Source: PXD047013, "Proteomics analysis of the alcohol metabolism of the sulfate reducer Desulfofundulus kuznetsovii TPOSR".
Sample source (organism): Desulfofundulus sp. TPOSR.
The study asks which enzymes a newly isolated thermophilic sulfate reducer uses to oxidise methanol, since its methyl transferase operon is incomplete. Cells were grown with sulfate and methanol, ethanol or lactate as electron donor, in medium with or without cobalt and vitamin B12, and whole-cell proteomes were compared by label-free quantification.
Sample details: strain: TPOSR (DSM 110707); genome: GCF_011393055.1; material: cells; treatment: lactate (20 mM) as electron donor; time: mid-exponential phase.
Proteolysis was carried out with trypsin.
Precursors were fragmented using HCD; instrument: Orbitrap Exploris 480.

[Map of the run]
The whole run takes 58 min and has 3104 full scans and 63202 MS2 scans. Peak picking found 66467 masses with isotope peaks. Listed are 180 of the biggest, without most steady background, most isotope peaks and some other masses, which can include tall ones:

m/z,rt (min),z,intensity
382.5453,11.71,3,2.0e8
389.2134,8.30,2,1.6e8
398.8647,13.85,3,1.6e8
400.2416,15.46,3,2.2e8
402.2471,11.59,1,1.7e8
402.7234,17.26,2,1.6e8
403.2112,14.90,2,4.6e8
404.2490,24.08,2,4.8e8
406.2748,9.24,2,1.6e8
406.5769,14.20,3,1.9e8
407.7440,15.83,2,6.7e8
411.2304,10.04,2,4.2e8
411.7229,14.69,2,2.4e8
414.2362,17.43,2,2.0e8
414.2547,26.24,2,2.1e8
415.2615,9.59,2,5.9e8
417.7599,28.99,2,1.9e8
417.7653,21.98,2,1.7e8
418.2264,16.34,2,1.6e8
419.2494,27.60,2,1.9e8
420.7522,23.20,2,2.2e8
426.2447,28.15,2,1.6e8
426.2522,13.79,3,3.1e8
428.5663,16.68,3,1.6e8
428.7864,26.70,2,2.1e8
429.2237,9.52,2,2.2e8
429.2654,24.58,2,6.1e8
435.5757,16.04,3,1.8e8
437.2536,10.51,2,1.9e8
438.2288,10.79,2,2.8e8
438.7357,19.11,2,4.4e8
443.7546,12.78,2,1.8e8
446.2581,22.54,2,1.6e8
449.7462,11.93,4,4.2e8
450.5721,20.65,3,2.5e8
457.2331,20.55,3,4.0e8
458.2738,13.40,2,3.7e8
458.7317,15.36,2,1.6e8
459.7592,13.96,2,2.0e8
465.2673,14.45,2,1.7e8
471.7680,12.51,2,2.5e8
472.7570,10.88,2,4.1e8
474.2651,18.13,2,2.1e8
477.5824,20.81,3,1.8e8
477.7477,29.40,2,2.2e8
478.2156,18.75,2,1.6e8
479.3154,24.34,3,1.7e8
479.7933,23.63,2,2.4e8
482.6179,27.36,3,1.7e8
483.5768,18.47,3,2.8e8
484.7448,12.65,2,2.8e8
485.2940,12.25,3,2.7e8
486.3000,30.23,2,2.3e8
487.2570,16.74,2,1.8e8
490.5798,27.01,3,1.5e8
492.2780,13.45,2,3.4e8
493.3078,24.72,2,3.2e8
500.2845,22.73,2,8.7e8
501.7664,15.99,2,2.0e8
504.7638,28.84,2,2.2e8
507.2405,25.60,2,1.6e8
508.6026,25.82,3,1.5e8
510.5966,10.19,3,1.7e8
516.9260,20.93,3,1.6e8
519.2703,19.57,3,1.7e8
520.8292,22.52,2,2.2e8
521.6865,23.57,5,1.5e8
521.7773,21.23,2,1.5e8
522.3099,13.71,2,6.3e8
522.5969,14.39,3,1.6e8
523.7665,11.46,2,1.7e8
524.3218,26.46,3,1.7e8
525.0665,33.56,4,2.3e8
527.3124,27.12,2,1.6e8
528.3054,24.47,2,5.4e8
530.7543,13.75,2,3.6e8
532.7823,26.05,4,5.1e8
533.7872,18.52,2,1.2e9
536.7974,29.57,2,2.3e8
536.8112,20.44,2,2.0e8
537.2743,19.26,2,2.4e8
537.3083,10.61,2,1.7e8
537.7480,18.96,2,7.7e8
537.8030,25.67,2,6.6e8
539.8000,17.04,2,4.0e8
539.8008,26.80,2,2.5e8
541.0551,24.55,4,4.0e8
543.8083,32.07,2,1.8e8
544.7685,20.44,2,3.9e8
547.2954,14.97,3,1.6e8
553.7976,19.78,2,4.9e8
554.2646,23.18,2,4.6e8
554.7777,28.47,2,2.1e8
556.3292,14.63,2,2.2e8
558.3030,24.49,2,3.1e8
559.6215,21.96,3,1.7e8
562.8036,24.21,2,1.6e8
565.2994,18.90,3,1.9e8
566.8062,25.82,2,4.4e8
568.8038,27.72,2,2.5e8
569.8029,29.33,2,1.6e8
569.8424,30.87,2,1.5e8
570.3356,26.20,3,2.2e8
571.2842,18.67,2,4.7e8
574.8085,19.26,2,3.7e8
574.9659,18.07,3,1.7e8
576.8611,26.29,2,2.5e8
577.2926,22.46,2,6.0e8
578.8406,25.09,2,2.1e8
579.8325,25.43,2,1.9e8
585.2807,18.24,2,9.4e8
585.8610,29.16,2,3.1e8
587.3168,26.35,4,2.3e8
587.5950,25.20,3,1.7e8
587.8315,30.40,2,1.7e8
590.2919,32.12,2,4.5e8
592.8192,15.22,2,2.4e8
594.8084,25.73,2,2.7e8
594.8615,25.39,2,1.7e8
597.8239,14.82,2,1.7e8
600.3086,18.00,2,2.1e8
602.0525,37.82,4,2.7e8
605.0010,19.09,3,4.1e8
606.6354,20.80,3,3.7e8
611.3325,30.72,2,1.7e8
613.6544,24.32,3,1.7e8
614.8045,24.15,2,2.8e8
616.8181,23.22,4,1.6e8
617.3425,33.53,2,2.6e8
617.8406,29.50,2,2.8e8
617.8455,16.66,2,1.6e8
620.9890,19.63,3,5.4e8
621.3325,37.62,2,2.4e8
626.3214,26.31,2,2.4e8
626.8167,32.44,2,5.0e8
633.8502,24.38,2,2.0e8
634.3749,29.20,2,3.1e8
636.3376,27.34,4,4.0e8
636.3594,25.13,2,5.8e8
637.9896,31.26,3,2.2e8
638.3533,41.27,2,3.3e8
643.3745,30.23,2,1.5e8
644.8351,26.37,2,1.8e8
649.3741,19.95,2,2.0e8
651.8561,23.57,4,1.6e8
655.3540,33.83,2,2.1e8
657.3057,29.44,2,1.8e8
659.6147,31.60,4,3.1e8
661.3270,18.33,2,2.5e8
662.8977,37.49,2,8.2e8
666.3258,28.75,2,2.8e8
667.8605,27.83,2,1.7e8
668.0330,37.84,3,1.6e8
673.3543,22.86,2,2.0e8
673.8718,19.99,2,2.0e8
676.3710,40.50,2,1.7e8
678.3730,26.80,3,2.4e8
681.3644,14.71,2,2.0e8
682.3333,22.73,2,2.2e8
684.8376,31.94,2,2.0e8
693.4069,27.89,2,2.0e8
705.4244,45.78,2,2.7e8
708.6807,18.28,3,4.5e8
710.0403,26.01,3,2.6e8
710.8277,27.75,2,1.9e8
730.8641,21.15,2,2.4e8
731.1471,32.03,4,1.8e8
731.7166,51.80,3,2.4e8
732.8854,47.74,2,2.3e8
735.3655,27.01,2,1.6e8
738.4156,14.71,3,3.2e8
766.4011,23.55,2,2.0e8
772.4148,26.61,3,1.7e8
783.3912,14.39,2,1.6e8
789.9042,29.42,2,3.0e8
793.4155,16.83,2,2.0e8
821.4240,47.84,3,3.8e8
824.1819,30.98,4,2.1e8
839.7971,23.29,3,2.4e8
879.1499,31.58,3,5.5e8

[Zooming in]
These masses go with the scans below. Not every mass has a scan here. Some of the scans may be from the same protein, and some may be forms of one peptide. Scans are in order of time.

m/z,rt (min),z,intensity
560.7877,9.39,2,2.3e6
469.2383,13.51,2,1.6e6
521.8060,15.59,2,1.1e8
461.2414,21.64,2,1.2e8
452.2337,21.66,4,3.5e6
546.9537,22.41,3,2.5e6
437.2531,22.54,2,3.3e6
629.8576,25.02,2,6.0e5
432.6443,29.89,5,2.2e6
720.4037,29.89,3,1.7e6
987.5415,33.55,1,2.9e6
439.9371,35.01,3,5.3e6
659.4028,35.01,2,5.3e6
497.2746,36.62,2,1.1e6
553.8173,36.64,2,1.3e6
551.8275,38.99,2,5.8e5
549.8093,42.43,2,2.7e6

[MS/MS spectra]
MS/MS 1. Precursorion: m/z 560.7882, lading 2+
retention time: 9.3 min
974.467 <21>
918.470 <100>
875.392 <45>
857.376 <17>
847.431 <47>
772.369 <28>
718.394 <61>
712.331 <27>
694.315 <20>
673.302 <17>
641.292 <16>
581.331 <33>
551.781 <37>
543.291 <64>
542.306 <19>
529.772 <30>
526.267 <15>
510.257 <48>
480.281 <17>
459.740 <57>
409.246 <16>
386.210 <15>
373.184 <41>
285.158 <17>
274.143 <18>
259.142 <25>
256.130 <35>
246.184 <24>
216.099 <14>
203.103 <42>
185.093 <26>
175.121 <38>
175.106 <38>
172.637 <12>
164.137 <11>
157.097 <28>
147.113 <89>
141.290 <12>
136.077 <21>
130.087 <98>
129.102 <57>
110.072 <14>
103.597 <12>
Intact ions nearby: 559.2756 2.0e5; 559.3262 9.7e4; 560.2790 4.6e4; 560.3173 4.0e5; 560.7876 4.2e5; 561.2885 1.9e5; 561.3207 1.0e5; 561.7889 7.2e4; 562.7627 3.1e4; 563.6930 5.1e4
Marked peaks: no assignments
Match: unidentified

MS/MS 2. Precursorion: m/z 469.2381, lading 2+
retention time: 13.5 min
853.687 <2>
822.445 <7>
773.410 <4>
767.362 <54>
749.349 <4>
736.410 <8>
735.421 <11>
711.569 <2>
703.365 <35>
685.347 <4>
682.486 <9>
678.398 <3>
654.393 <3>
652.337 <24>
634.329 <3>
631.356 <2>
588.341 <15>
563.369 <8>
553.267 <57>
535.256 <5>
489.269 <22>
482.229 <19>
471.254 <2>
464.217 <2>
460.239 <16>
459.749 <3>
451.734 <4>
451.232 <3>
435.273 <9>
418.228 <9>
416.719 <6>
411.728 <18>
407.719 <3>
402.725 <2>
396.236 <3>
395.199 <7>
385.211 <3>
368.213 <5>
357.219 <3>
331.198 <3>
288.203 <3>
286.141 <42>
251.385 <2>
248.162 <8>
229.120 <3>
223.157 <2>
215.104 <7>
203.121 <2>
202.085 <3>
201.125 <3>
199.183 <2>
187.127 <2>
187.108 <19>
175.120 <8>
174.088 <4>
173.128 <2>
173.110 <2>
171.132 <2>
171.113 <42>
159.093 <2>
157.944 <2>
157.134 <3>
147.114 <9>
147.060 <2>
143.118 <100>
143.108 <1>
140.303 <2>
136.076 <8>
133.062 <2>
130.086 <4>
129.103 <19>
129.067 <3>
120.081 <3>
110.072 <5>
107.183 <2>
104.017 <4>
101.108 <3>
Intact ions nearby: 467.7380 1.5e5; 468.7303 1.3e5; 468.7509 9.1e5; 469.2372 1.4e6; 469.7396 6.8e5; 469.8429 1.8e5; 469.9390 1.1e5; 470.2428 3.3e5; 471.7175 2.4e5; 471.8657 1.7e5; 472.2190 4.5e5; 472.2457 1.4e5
Marked peaks:
147.114 y1 +K
248.162 y2 +T
395.199 y3 +M(+15.99)
482.229 y4 +S
553.267 y5 +A
652.337 y6 +V
767.362 y7 +D
171.113 b2 +GL
286.141 b3 +D
385.211 b4 +V
129.103 y1-H2O
130.086 y1-NH3
331.198 y3-CH4SO
418.228 y4-CH4SO
464.217 y4-H2O
489.269 y5-CH4SO
535.256 y5-H2O
588.341 y6-CH4SO
634.329 y6-H2O
703.365 y7-CH4SO
749.349 y7-H2O
143.118 a2
187.108 int. DV-CO
201.125 int. LD-CO
215.104 int. DV
229.120 int. LD
101.108 immonium K
Match: GLDVASM(+15.99)TK
Estimated probability: 0.99
Source protein: Large ribosomal subunit protein uL10 (rplJ, A0A1M6LZF4, Desulfofundulus thermosubterraneus)
Likely also present: NSGDKFLR (2+), giving y1 175.120, b2 202.085, y2 288.203, y3 435.273, y4 563.369, y5 678.398, y6 735.421, y7 822.445

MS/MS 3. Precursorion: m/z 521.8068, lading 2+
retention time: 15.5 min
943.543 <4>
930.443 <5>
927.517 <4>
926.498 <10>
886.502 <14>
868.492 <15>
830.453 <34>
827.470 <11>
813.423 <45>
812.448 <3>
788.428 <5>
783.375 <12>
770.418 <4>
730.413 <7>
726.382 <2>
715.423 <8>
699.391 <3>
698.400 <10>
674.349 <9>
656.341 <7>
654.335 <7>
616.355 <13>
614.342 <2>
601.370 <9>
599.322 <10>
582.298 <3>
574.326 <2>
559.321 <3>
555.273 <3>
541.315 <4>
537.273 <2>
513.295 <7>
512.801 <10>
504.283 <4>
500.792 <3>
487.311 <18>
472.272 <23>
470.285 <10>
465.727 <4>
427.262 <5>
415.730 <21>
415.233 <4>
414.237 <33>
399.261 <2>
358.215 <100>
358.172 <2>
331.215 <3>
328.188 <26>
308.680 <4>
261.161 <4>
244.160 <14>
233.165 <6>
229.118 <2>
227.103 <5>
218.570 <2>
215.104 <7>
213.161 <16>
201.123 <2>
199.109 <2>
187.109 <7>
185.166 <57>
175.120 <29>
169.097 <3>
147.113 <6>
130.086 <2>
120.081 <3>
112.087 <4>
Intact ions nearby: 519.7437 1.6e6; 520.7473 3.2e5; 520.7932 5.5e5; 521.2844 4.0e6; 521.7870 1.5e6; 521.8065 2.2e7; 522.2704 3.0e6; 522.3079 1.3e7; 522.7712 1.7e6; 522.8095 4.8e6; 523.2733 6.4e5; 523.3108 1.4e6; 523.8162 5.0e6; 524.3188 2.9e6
Marked peaks:
175.120 y1 +R
487.311 y4 +GVR
244.160 y4++
616.355 y5 +E
308.680 y5++
715.423 y6 +V
358.215 y6++
830.453 y7 +D
415.730 y7++
943.543 y8 +I
472.272 y8++
213.161 b2 +VI
328.188 b3 +D
427.262 b4 +V
868.492 b8
470.285 y4-NH3
599.322 y5-NH3
698.400 y6-NH3
812.448 y7-H2O
813.423 y7-NH3
185.166 a2
399.261 a4
512.801 prec-H2O++
513.295 prec-NH3++
187.109 int. DV-CO
201.123 int. ID-CO
215.104 int. DV
229.118 int. ID
112.087 immonium R-NH3
Match: VIDVEGVRR
Estimated probability: 0.99
Source protein: Large ribosomal subunit protein uL10 (rplJ, A0A1M6LZF4, Desulfofundulus thermosubterraneus)

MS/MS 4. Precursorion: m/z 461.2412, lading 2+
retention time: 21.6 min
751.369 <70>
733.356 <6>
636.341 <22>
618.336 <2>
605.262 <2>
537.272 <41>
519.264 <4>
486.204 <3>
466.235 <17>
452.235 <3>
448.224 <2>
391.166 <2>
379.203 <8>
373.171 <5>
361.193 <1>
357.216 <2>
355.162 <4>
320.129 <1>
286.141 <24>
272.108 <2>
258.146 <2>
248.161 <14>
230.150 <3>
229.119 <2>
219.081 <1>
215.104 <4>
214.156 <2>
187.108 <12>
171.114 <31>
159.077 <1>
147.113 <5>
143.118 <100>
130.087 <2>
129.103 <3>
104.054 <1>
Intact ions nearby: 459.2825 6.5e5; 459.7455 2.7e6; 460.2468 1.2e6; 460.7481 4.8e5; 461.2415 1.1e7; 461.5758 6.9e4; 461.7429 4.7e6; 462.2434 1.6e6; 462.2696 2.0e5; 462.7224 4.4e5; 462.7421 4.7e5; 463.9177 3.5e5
Relative to scan 2, the neutral mass is about 15.99 Da lighter. The peaks in common include scan 2's b2, b3, y1 and y2. Shifted by that mass: that scan's y3 to 379.203, y4 to 466.235, y5 to 537.272, y6 to 636.341, y7 to 751.369.
Marked peaks:
147.113 y1 +K
248.161 y2 +T
379.203 y3 +M
466.235 y4 +S
537.272 y5 +A
636.341 y6 +V
751.369 y7 +D
171.114 b2 +GL
286.141 b3 +D
129.103 y1-H2O
130.087 y1-NH3
230.150 y2-H2O
361.193 y3-H2O
448.224 y4-H2O
519.264 y5-H2O
618.336 y6-H2O
733.356 y7-H2O
143.118 a2
258.146 a3
452.235 prec-H2O++
159.077 int. AS
187.108 int. DV-CO
215.104 int. DV
219.081 int. SM
229.119 int. LD
320.129 int. SMT
373.171 int. DVAS
391.166 int. ASMT
104.054 immonium M
Match: GLDVASMTK
Estimated probability: 0.99
Source protein: Large ribosomal subunit protein uL10 (rplJ, A0A1M6LZF4, Desulfofundulus thermosubterraneus)

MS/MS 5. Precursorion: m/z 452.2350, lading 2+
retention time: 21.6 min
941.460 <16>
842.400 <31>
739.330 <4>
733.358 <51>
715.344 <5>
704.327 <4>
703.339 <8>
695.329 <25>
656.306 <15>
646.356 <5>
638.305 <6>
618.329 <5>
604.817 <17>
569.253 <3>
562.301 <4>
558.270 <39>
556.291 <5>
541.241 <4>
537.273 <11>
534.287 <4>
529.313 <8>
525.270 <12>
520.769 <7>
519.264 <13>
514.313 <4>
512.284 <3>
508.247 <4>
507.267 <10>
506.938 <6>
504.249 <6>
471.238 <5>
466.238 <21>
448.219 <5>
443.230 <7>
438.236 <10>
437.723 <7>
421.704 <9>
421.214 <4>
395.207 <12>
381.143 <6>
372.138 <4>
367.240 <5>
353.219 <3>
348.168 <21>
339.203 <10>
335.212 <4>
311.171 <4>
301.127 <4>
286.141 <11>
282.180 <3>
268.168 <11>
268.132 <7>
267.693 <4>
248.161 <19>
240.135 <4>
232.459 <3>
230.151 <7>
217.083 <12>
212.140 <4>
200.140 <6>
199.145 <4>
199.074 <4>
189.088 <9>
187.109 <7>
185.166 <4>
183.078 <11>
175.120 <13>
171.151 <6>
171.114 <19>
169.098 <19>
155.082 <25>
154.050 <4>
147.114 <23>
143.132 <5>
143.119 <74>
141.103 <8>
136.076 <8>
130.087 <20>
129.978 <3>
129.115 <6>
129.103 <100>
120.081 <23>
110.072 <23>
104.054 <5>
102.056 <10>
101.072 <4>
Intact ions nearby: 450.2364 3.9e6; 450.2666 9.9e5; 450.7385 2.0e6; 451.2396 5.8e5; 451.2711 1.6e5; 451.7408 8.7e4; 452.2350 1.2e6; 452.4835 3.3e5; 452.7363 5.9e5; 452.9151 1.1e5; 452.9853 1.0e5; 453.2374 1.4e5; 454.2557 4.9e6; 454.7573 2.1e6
Marked peaks: no assignments
Match: not identified

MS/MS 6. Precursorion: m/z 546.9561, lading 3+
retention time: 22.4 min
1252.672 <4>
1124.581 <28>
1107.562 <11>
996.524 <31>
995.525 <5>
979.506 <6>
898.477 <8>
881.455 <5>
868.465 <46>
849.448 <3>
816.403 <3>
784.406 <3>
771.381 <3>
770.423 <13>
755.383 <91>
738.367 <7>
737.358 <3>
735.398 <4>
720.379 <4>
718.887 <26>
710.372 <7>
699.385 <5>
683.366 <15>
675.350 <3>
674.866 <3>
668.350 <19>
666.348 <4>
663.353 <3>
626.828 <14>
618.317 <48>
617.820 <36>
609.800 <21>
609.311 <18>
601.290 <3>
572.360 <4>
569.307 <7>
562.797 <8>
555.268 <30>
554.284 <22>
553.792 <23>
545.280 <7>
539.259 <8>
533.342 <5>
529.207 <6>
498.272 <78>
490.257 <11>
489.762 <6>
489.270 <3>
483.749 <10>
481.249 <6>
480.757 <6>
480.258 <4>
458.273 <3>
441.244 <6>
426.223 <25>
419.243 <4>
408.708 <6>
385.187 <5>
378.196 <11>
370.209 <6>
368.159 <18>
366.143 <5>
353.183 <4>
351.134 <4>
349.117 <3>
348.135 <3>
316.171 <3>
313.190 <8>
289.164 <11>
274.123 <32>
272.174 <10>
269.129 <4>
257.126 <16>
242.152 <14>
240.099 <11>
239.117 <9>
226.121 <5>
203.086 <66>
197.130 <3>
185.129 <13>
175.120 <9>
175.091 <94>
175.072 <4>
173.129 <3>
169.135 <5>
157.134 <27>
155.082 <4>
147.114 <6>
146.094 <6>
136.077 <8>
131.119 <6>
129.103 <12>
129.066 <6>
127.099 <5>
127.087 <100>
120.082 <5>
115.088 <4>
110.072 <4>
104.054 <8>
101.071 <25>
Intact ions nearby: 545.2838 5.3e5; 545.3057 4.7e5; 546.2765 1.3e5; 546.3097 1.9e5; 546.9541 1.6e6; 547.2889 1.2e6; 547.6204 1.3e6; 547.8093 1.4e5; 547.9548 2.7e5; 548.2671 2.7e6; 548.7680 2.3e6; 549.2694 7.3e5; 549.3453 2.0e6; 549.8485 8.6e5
Marked peaks:
175.120 y1 +R
289.164 y2 +N
426.223 y3 +H
555.268 y4 +E
668.350 y5 +L
755.383 y6 +S
378.196 y6++
868.465 y7 +I
996.524 y8 +Q
1124.581 y9 +Q
562.797 y9++
626.828 y10++ +Q
683.366 y11++ +L
718.887 y12++ +A
784.406 y13++ +M
203.086 b2 +AM
274.123 b3 +A
771.381 b7
269.129 y4-H2O++
738.367 y6-NH3
979.506 y8-NH3
489.762 y8-H2O++
490.257 y8-NH3++
1107.562 y9-NH3
553.792 y9-H2O++
554.284 y9-NH3++
617.820 y10-H2O++
618.317 y10-NH3++
710.372 y12-NH3++
175.091 a2
157.134 int. AL-CO
185.129 int. AL
242.152 int. LQ
257.126 int. QQ
313.190 int. ALQ
316.171 int. MAL
370.209 int. LQQ
385.187 int. QQQ
498.272 int. LQQQ
101.071 immonium Q
104.054 immonium M
110.072 immonium H
Match: AMALQQQISLEHNR
Estimated probability: 0.99
Source protein: Ribosomal protein uS12 methylthiotransferase RimO (rimO, A0A1M6B807, Desulfofundulus thermosubterraneus)

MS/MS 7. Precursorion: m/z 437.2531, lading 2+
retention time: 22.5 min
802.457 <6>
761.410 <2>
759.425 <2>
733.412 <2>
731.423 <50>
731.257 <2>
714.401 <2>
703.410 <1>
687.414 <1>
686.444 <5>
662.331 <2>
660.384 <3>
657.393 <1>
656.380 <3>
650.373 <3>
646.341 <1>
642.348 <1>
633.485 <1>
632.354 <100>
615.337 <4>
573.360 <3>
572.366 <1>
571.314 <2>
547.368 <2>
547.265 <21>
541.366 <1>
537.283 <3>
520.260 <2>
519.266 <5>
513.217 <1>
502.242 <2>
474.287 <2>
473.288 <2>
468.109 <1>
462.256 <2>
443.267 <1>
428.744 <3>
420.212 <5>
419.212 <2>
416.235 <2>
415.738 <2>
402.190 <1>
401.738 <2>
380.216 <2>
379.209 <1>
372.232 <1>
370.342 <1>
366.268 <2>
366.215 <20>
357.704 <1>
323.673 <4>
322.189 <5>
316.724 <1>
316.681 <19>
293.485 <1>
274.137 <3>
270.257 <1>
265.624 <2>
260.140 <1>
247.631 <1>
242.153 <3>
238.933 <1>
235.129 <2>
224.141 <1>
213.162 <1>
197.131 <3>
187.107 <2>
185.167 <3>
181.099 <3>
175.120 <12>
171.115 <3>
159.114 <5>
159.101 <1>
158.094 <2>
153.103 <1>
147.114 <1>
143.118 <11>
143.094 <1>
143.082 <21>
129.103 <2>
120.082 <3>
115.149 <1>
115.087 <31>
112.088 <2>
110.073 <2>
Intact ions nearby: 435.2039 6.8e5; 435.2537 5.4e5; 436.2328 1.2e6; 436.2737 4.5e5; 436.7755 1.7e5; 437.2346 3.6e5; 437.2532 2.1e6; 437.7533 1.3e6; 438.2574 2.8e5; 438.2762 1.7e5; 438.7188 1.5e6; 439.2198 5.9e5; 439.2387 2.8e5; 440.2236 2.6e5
Marked peaks:
175.120 y1 +R
322.189 y2 +F
519.266 y4 +T(-18.01)N
260.140 y4++
632.354 y5 +L
316.681 y5++
731.423 y6 +V
366.215 y6++
802.457 y7 +A
401.738 y7++
143.082 b2 +AA
242.153 b3 +V
158.094 y1-NH3
502.242 y4-NH3
714.401 y6-NH3
357.704 y6-NH3++
224.141 b3-H2O
115.087 a2
428.744 prec-NH3++
143.118 int. AV-CO
171.115 int. AV
185.167 int. VL-CO
197.131 int. LT(-18.01)
213.162 int. VL
112.088 immonium R-NH3
120.082 immonium F
Match: AAVLT(-18.01)NFR
Estimated probability: 0.90
Source protein: Large ribosomal subunit protein uL10 (rplJ, A0A1M6LZF4, Desulfofundulus thermosubterraneus)

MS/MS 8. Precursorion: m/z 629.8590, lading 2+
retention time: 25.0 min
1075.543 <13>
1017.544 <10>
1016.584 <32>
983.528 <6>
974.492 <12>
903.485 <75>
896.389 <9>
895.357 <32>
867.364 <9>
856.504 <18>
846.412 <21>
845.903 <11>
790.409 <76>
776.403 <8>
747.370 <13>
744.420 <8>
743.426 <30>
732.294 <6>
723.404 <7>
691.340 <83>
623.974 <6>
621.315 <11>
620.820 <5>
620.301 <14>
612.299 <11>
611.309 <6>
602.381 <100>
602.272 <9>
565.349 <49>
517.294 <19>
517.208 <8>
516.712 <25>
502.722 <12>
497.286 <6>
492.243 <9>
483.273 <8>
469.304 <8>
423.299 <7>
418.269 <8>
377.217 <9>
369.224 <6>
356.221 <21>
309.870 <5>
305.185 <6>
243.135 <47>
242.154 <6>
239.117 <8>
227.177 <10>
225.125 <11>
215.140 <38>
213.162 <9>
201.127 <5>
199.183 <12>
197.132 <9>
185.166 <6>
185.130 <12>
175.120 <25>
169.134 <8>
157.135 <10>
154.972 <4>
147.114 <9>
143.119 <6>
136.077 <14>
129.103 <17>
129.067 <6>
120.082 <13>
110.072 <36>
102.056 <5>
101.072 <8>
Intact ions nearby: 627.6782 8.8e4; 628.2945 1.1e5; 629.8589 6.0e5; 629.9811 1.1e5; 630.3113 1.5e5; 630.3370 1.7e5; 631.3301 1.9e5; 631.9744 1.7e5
Marked peaks:
175.120 y1 +R
377.217 y3 +TT
492.243 y4 +D
620.301 y5 +Q
691.340 y6 +A
790.409 y7 +V
903.485 y8 +L
1016.584 y9 +I
243.135 b2 +E(+14.02)V
356.221 b3 +I
469.304 b4 +L
225.125 b2-H2O
215.140 a2
101.072 immonium Q
Match: E(+14.02)VILVAQDTTR
Estimated probability: 0.90
Source protein: Ribosomal protein uS12 methylthiotransferase RimO (rimO, A0A1M6B807, Desulfofundulus thermosubterraneus)

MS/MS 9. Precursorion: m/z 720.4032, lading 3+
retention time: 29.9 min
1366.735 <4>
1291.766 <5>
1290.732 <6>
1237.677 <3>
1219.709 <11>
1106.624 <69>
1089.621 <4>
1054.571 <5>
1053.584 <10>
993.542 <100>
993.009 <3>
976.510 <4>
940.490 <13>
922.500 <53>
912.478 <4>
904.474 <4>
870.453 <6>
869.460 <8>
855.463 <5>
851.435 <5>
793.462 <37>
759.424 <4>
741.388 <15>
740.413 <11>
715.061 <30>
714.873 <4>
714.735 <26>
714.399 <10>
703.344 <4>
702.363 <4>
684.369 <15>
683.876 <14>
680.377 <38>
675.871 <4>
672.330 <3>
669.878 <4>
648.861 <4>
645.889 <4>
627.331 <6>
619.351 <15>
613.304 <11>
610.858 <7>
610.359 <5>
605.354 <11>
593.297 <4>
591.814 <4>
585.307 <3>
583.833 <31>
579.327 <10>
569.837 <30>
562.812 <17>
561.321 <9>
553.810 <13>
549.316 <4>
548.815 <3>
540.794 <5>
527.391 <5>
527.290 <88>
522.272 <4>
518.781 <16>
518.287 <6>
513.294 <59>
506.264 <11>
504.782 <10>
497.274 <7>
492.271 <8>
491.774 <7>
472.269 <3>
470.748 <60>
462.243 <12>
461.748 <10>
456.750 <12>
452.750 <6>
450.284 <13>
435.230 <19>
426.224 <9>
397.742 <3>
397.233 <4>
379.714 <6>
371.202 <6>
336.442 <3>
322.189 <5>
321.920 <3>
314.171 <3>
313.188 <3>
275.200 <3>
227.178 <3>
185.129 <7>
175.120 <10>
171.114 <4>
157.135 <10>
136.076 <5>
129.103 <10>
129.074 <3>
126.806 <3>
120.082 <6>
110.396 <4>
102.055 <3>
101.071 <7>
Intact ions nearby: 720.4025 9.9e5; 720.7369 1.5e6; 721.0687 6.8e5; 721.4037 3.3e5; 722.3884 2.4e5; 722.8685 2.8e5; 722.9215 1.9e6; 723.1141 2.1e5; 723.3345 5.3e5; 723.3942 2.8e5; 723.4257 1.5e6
Marked peaks:
175.120 y1 +R
322.189 y2 +F
450.284 y3 +K
579.327 y4 +E
680.377 y5 +T
793.462 y6 +L
397.233 y6++
922.500 y7 +E
461.748 y7++
993.542 y8 +A
497.274 y8++
1106.624 y9 +L
553.810 y9++
1219.709 y10 +I
610.359 y10++
1290.732 y11 +A
613.304 b5
741.388 b6 +K
371.202 b6++
869.460 b7 +Q
435.230 b7++
940.490 b8 +A
470.748 b8++
1053.584 b9 +I
527.290 b9++
583.833 b10++ +L
1237.677 b11 +A
619.351 b11++
1366.735 b12 +E
683.876 b12++
740.413 b13++ +L
855.463 b15++ +TE
561.321 y4-H2O
452.750 y7-H2O++
976.510 y8-NH3
851.435 b7-H2O
426.224 b7-H2O++
518.287 b9-H2O++
518.781 b9-NH3++
171.114 a2
714.399 prec-H2O+++
714.735 prec-NH3+++
157.135 int. AI-CO
185.129 int. AI
227.178 int. IL
313.188 int. QAI
314.171 int. LAE
506.264 int. TEKF
101.071 immonium Q
102.055 immonium E
120.082 immonium F
610.858 y10++ M+1
Match: PTREEKQAILAELTEKFR
Estimated probability: 0.99
Source protein: Large ribosomal subunit protein uL10 (rplJ, A0A1M6LZF4, Desulfofundulus thermosubterraneus)

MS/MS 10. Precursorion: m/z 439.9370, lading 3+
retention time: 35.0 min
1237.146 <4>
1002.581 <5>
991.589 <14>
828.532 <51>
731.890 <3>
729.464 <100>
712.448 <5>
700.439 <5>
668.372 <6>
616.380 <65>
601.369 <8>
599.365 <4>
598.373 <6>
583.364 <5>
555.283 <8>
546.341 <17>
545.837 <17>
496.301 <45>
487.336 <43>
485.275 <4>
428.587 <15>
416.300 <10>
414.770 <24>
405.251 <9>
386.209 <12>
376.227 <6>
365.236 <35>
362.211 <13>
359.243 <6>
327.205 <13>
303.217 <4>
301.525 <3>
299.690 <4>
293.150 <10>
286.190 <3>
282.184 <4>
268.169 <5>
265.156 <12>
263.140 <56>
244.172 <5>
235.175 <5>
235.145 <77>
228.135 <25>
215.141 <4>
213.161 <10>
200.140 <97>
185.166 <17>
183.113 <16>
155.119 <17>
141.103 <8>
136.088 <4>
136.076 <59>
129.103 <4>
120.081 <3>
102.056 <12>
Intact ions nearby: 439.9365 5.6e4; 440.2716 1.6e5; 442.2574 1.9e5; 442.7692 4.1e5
Marked peaks:
303.217 y2 +RK
416.300 y3 +I
487.336 y4 +A
244.172 y4++
616.380 y5 +E
729.464 y6 +L
365.236 y6++
828.532 y7 +V
414.770 y7++
991.589 y8 +Y
496.301 y8++
545.837 y9++ +V
228.135 b2 +NL
327.205 b3 +V
129.103 y1-H2O
286.190 y2-NH3
598.373 y5-H2O
299.690 y5-H2O++
200.140 a2
185.166 int. LV-CO
213.161 int. LV
235.145 int. VY-CO
263.140 int. VY
362.211 int. VYV
376.227 int. LVY
102.056 immonium E
136.076 immonium Y
546.341 y9++ M+1
Match: NLVYVLEAIRK
Estimated probability: 0.99
Source protein: Large ribosomal subunit protein uL10 (rplJ, A0A1M6LZF4, Desulfofundulus thermosubterraneus)

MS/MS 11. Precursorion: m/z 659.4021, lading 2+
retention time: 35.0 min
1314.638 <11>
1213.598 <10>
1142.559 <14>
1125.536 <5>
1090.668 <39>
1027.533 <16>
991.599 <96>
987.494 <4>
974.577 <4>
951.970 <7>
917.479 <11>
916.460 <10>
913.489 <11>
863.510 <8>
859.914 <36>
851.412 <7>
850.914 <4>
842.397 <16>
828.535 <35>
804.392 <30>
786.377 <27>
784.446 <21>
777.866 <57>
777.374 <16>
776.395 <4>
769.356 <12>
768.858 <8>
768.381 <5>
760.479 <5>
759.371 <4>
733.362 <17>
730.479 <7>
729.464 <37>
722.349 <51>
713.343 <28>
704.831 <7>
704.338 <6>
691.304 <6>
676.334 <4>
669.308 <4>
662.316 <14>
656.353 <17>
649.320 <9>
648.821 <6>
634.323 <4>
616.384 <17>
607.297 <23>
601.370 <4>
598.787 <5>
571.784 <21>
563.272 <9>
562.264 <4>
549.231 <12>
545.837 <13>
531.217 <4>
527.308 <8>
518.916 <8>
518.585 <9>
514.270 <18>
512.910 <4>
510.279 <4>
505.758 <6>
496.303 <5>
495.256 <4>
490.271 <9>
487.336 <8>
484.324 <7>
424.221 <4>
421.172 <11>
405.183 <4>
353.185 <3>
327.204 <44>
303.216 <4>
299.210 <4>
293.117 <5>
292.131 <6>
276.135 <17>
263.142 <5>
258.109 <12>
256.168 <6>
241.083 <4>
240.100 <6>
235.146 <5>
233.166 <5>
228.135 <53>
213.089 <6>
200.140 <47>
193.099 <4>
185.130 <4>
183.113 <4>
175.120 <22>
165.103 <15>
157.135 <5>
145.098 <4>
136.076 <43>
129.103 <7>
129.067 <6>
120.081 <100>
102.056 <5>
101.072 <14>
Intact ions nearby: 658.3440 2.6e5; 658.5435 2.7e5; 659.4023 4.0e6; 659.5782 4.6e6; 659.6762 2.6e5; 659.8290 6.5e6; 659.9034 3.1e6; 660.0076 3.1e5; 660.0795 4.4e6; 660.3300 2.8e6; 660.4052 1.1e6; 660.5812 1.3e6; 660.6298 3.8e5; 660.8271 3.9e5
The same neutral mass as scan 10, in a different charge state and at about the same time. Recurring here: that scan's y2, y4, y5, y6, y7, y8, y8++ and y9++.
Marked peaks:
303.216 y2 +RK
487.336 y4 +AI
616.384 y5 +E
729.464 y6 +L
828.535 y7 +V
991.599 y8 +Y
496.303 y8++
1090.668 y9 +V
545.837 y9++
228.135 b2 +NL
327.204 b3 +V
490.271 b4 +Y
129.103 y1-H2O
974.577 y8-NH3
200.140 a2
299.210 a3
102.056 immonium E
136.076 immonium Y
Match: NLVYVLEAIRK
Estimated probability: 0.99
Source protein: Large ribosomal subunit protein uL10 (rplJ, A0A1M6LZF4, Desulfofundulus thermosubterraneus)

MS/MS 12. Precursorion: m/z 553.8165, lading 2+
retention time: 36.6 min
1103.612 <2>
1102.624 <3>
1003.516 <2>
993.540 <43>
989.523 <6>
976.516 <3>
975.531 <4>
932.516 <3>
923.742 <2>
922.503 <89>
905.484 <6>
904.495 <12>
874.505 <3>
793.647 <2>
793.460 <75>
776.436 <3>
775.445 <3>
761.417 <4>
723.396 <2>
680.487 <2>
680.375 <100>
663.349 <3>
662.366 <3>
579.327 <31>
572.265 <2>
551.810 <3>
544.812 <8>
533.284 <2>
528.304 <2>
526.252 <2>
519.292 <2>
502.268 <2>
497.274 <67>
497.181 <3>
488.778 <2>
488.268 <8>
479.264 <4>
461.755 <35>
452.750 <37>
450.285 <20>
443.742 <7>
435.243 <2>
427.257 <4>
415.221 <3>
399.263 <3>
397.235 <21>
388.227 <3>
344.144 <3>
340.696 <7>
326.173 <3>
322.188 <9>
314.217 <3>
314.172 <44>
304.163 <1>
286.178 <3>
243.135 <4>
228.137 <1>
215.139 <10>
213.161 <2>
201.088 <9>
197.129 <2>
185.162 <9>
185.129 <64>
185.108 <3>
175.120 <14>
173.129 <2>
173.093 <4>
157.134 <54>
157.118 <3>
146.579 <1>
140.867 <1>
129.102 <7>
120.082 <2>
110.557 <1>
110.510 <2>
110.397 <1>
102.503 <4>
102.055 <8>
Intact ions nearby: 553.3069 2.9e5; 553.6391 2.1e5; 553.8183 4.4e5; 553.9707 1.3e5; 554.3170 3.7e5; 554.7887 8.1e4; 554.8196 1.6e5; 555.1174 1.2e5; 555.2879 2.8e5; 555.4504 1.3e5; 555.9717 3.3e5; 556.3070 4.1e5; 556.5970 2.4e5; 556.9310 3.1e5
Relative to scan 9, this peptide measures about 1052.57 Da lighter. Recurring here: scan 9's y4, y5, y6, y6++, y7, y7++, y8 and y8++. Shifted by that mass: that scan's b12 to 314.172 (b3 here).
Marked peaks:
175.120 y1 +R
322.188 y2 +F
450.285 y3 +K
579.327 y4 +E
680.375 y5 +T
793.460 y6 +L
397.235 y6++
922.503 y7 +E
461.755 y7++
993.540 y8 +A
497.274 y8++
185.129 b2 +LA
314.172 b3 +E
427.257 b4 +L
528.304 b5 +T
932.516 b8 +EKF
662.366 y5-H2O
663.349 y5-NH3
775.445 y6-H2O
776.436 y6-NH3
388.227 y6-H2O++
904.495 y7-H2O
905.484 y7-NH3
452.750 y7-H2O++
975.531 y8-H2O
976.516 y8-NH3
488.268 y8-H2O++
157.134 a2
286.178 a3
399.263 a4
544.812 prec-H2O++
173.093 int. AE-CO
197.129 int. LT-H2O
201.088 int. AE
215.139 int. LT
243.135 int. EL
415.221 int. AELT
102.055 immonium E
120.082 immonium F
Match: LAELTEKFR
Estimated probability: 0.99
Source protein: Large ribosomal subunit protein uL10 (rplJ, A0A1M6LZF4, Desulfofundulus thermosubterraneus)

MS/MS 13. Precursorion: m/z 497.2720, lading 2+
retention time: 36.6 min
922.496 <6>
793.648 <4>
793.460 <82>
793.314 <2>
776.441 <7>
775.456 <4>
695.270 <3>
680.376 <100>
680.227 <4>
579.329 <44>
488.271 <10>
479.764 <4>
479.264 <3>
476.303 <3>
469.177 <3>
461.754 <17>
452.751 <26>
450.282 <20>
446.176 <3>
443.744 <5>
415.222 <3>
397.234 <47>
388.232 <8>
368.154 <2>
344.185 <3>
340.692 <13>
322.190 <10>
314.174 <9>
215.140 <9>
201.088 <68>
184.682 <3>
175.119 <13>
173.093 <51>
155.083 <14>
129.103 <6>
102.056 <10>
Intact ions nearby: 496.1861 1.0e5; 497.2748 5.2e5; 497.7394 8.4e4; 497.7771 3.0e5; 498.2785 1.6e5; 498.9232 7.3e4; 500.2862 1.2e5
Against scan 12, the neutral mass is about 113.09 Da lighter. The two peak together, so the shorter may have broken off the longer in the ion source. Shared peaks include that scan's y2, y3, y4, y5, y6, y6++, y7 and y7++. Moved by the same mass: that scan's b3 to 201.088 (b2 here), b4 to 314.174 (b3 here), b5 to 415.222 (b4 here).
Marked peaks:
175.119 y1 +R
322.190 y2 +F
450.282 y3 +K
579.329 y4 +E
680.376 y5 +T
340.692 y5++
793.460 y6 +L
397.234 y6++
922.496 y7 +E
461.754 y7++
201.088 b2 +AE
314.174 b3 +L
415.222 b4 +T
775.456 y6-H2O
776.441 y6-NH3
388.232 y6-H2O++
452.751 y7-H2O++
173.093 a2
488.271 prec-H2O++
215.140 int. LT
344.185 int. ELT
102.056 immonium E
Match: AELTEKFR
Estimated probability: 0.99
Source protein: Large ribosomal subunit protein uL10 (rplJ, A0A1M6LZF4, Desulfofundulus thermosubterraneus)

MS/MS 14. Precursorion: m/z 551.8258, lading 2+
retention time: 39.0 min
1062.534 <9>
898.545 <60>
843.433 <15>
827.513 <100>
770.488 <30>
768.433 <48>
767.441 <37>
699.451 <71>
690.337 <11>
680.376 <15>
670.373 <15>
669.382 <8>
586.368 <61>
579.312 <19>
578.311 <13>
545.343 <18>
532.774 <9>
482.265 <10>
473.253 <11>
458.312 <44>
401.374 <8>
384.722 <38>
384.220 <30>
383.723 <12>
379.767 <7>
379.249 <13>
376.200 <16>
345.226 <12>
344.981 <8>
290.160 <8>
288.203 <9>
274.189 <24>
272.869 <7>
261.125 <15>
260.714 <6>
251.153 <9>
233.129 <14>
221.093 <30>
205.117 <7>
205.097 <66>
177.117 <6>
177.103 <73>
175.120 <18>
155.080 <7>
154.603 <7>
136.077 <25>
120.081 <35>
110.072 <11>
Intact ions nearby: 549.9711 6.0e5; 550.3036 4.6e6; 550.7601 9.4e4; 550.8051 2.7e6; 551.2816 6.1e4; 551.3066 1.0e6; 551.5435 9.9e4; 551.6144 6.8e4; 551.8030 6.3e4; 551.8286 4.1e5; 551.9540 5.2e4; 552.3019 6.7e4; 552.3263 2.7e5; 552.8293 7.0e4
Marked peaks:
175.120 y1 +R
288.203 y2 +L
458.312 y4 +GL
586.368 y5 +Q
699.451 y6 +L
770.488 y7 +A
827.513 y8 +G
898.545 y9 +A
205.097 b2 +GF
177.103 a2
120.081 immonium F
Match: GFAGALQGLLR
Estimated probability: 0.99
Source protein: Large ribosomal subunit protein uL10 (rplJ, A0A1M6LZF4, Desulfofundulus thermosubterraneus)

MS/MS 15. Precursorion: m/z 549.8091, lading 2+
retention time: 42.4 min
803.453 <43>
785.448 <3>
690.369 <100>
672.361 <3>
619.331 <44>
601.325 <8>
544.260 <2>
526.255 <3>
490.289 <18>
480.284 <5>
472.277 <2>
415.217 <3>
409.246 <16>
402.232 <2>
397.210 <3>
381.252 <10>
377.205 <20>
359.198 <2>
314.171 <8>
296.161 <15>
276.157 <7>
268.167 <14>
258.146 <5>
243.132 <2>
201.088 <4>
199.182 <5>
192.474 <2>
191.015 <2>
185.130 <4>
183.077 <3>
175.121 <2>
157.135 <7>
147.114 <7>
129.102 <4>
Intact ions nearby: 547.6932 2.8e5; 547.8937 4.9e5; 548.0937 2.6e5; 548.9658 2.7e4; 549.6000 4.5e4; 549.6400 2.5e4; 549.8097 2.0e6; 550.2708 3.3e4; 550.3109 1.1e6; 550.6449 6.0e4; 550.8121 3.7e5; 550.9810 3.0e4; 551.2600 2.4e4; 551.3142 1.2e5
Marked peaks:
147.114 y1 +K
276.157 y2 +E
377.205 y3 +T
490.289 y4 +L
619.331 y5 +E
690.369 y6 +A
803.453 y7 +L
402.232 y7++
183.077 b2 +(-17.03)-QA
296.161 b3 +I
409.246 b4 +L
480.284 b5 +A
129.102 y1-H2O
258.146 y2-H2O
472.277 y4-H2O
601.325 y5-H2O
672.361 y6-H2O
785.448 y7-H2O
268.167 a3
381.252 a4
157.135 int. AI-CO
185.130 int. AI
201.088 int. AE
314.171 int. LAE
415.217 int. AELT
Match: (-17.03)-QAILAELTEK
Estimated probability: 0.99
Source protein: Large ribosomal subunit protein uL10 (rplJ, A0A1M6LZF4, Desulfofundulus thermosubterraneus)

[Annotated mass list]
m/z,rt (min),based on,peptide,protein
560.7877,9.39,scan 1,unknown,-
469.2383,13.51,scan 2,GLDVASM(+15.99)TK,rplJ
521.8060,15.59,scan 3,VIDVEGVRR,rplJ
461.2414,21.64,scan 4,GLDVASMTK,rplJ
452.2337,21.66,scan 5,unknown,-
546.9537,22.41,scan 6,AMALQQQISLEHNR,rimO
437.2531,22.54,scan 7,AAVLT(-18.01)NFR,rplJ
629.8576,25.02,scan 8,E(+14.02)VILVAQDTTR,rimO
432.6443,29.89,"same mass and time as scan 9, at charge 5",PTREEKQAILAELTEKFR,rplJ
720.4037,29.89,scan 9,PTREEKQAILAELTEKFR,rplJ
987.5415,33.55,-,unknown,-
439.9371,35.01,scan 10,NLVYVLEAIRK,rplJ
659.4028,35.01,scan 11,NLVYVLEAIRK,rplJ
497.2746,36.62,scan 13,AELTEKFR,rplJ
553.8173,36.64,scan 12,LAELTEKFR,rplJ
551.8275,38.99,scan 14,GFAGALQGLLR,rplJ
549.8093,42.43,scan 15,(-17.03)-QAILAELTEK,rplJ

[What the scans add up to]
- Scans 2, 3, 4, 7, 9, 10, 11, 12, 13, 14 and 15: 9 peptides of Large ribosomal subunit protein uL10 (rplJ, A0A1M6LZF4, Desulfofundulus thermosubterraneus). These scans cover residues 2-19, 23-39, 116-124 and 148-169 of its 177 residues.
- Scans 6 and 8: 2 peptides of Ribosomal protein uS12 methylthiotransferase RimO (rimO, A0A1M6B807, Desulfofundulus thermosubterraneus). These scans cover residues 194-204 and 362-375 of its 441 residues.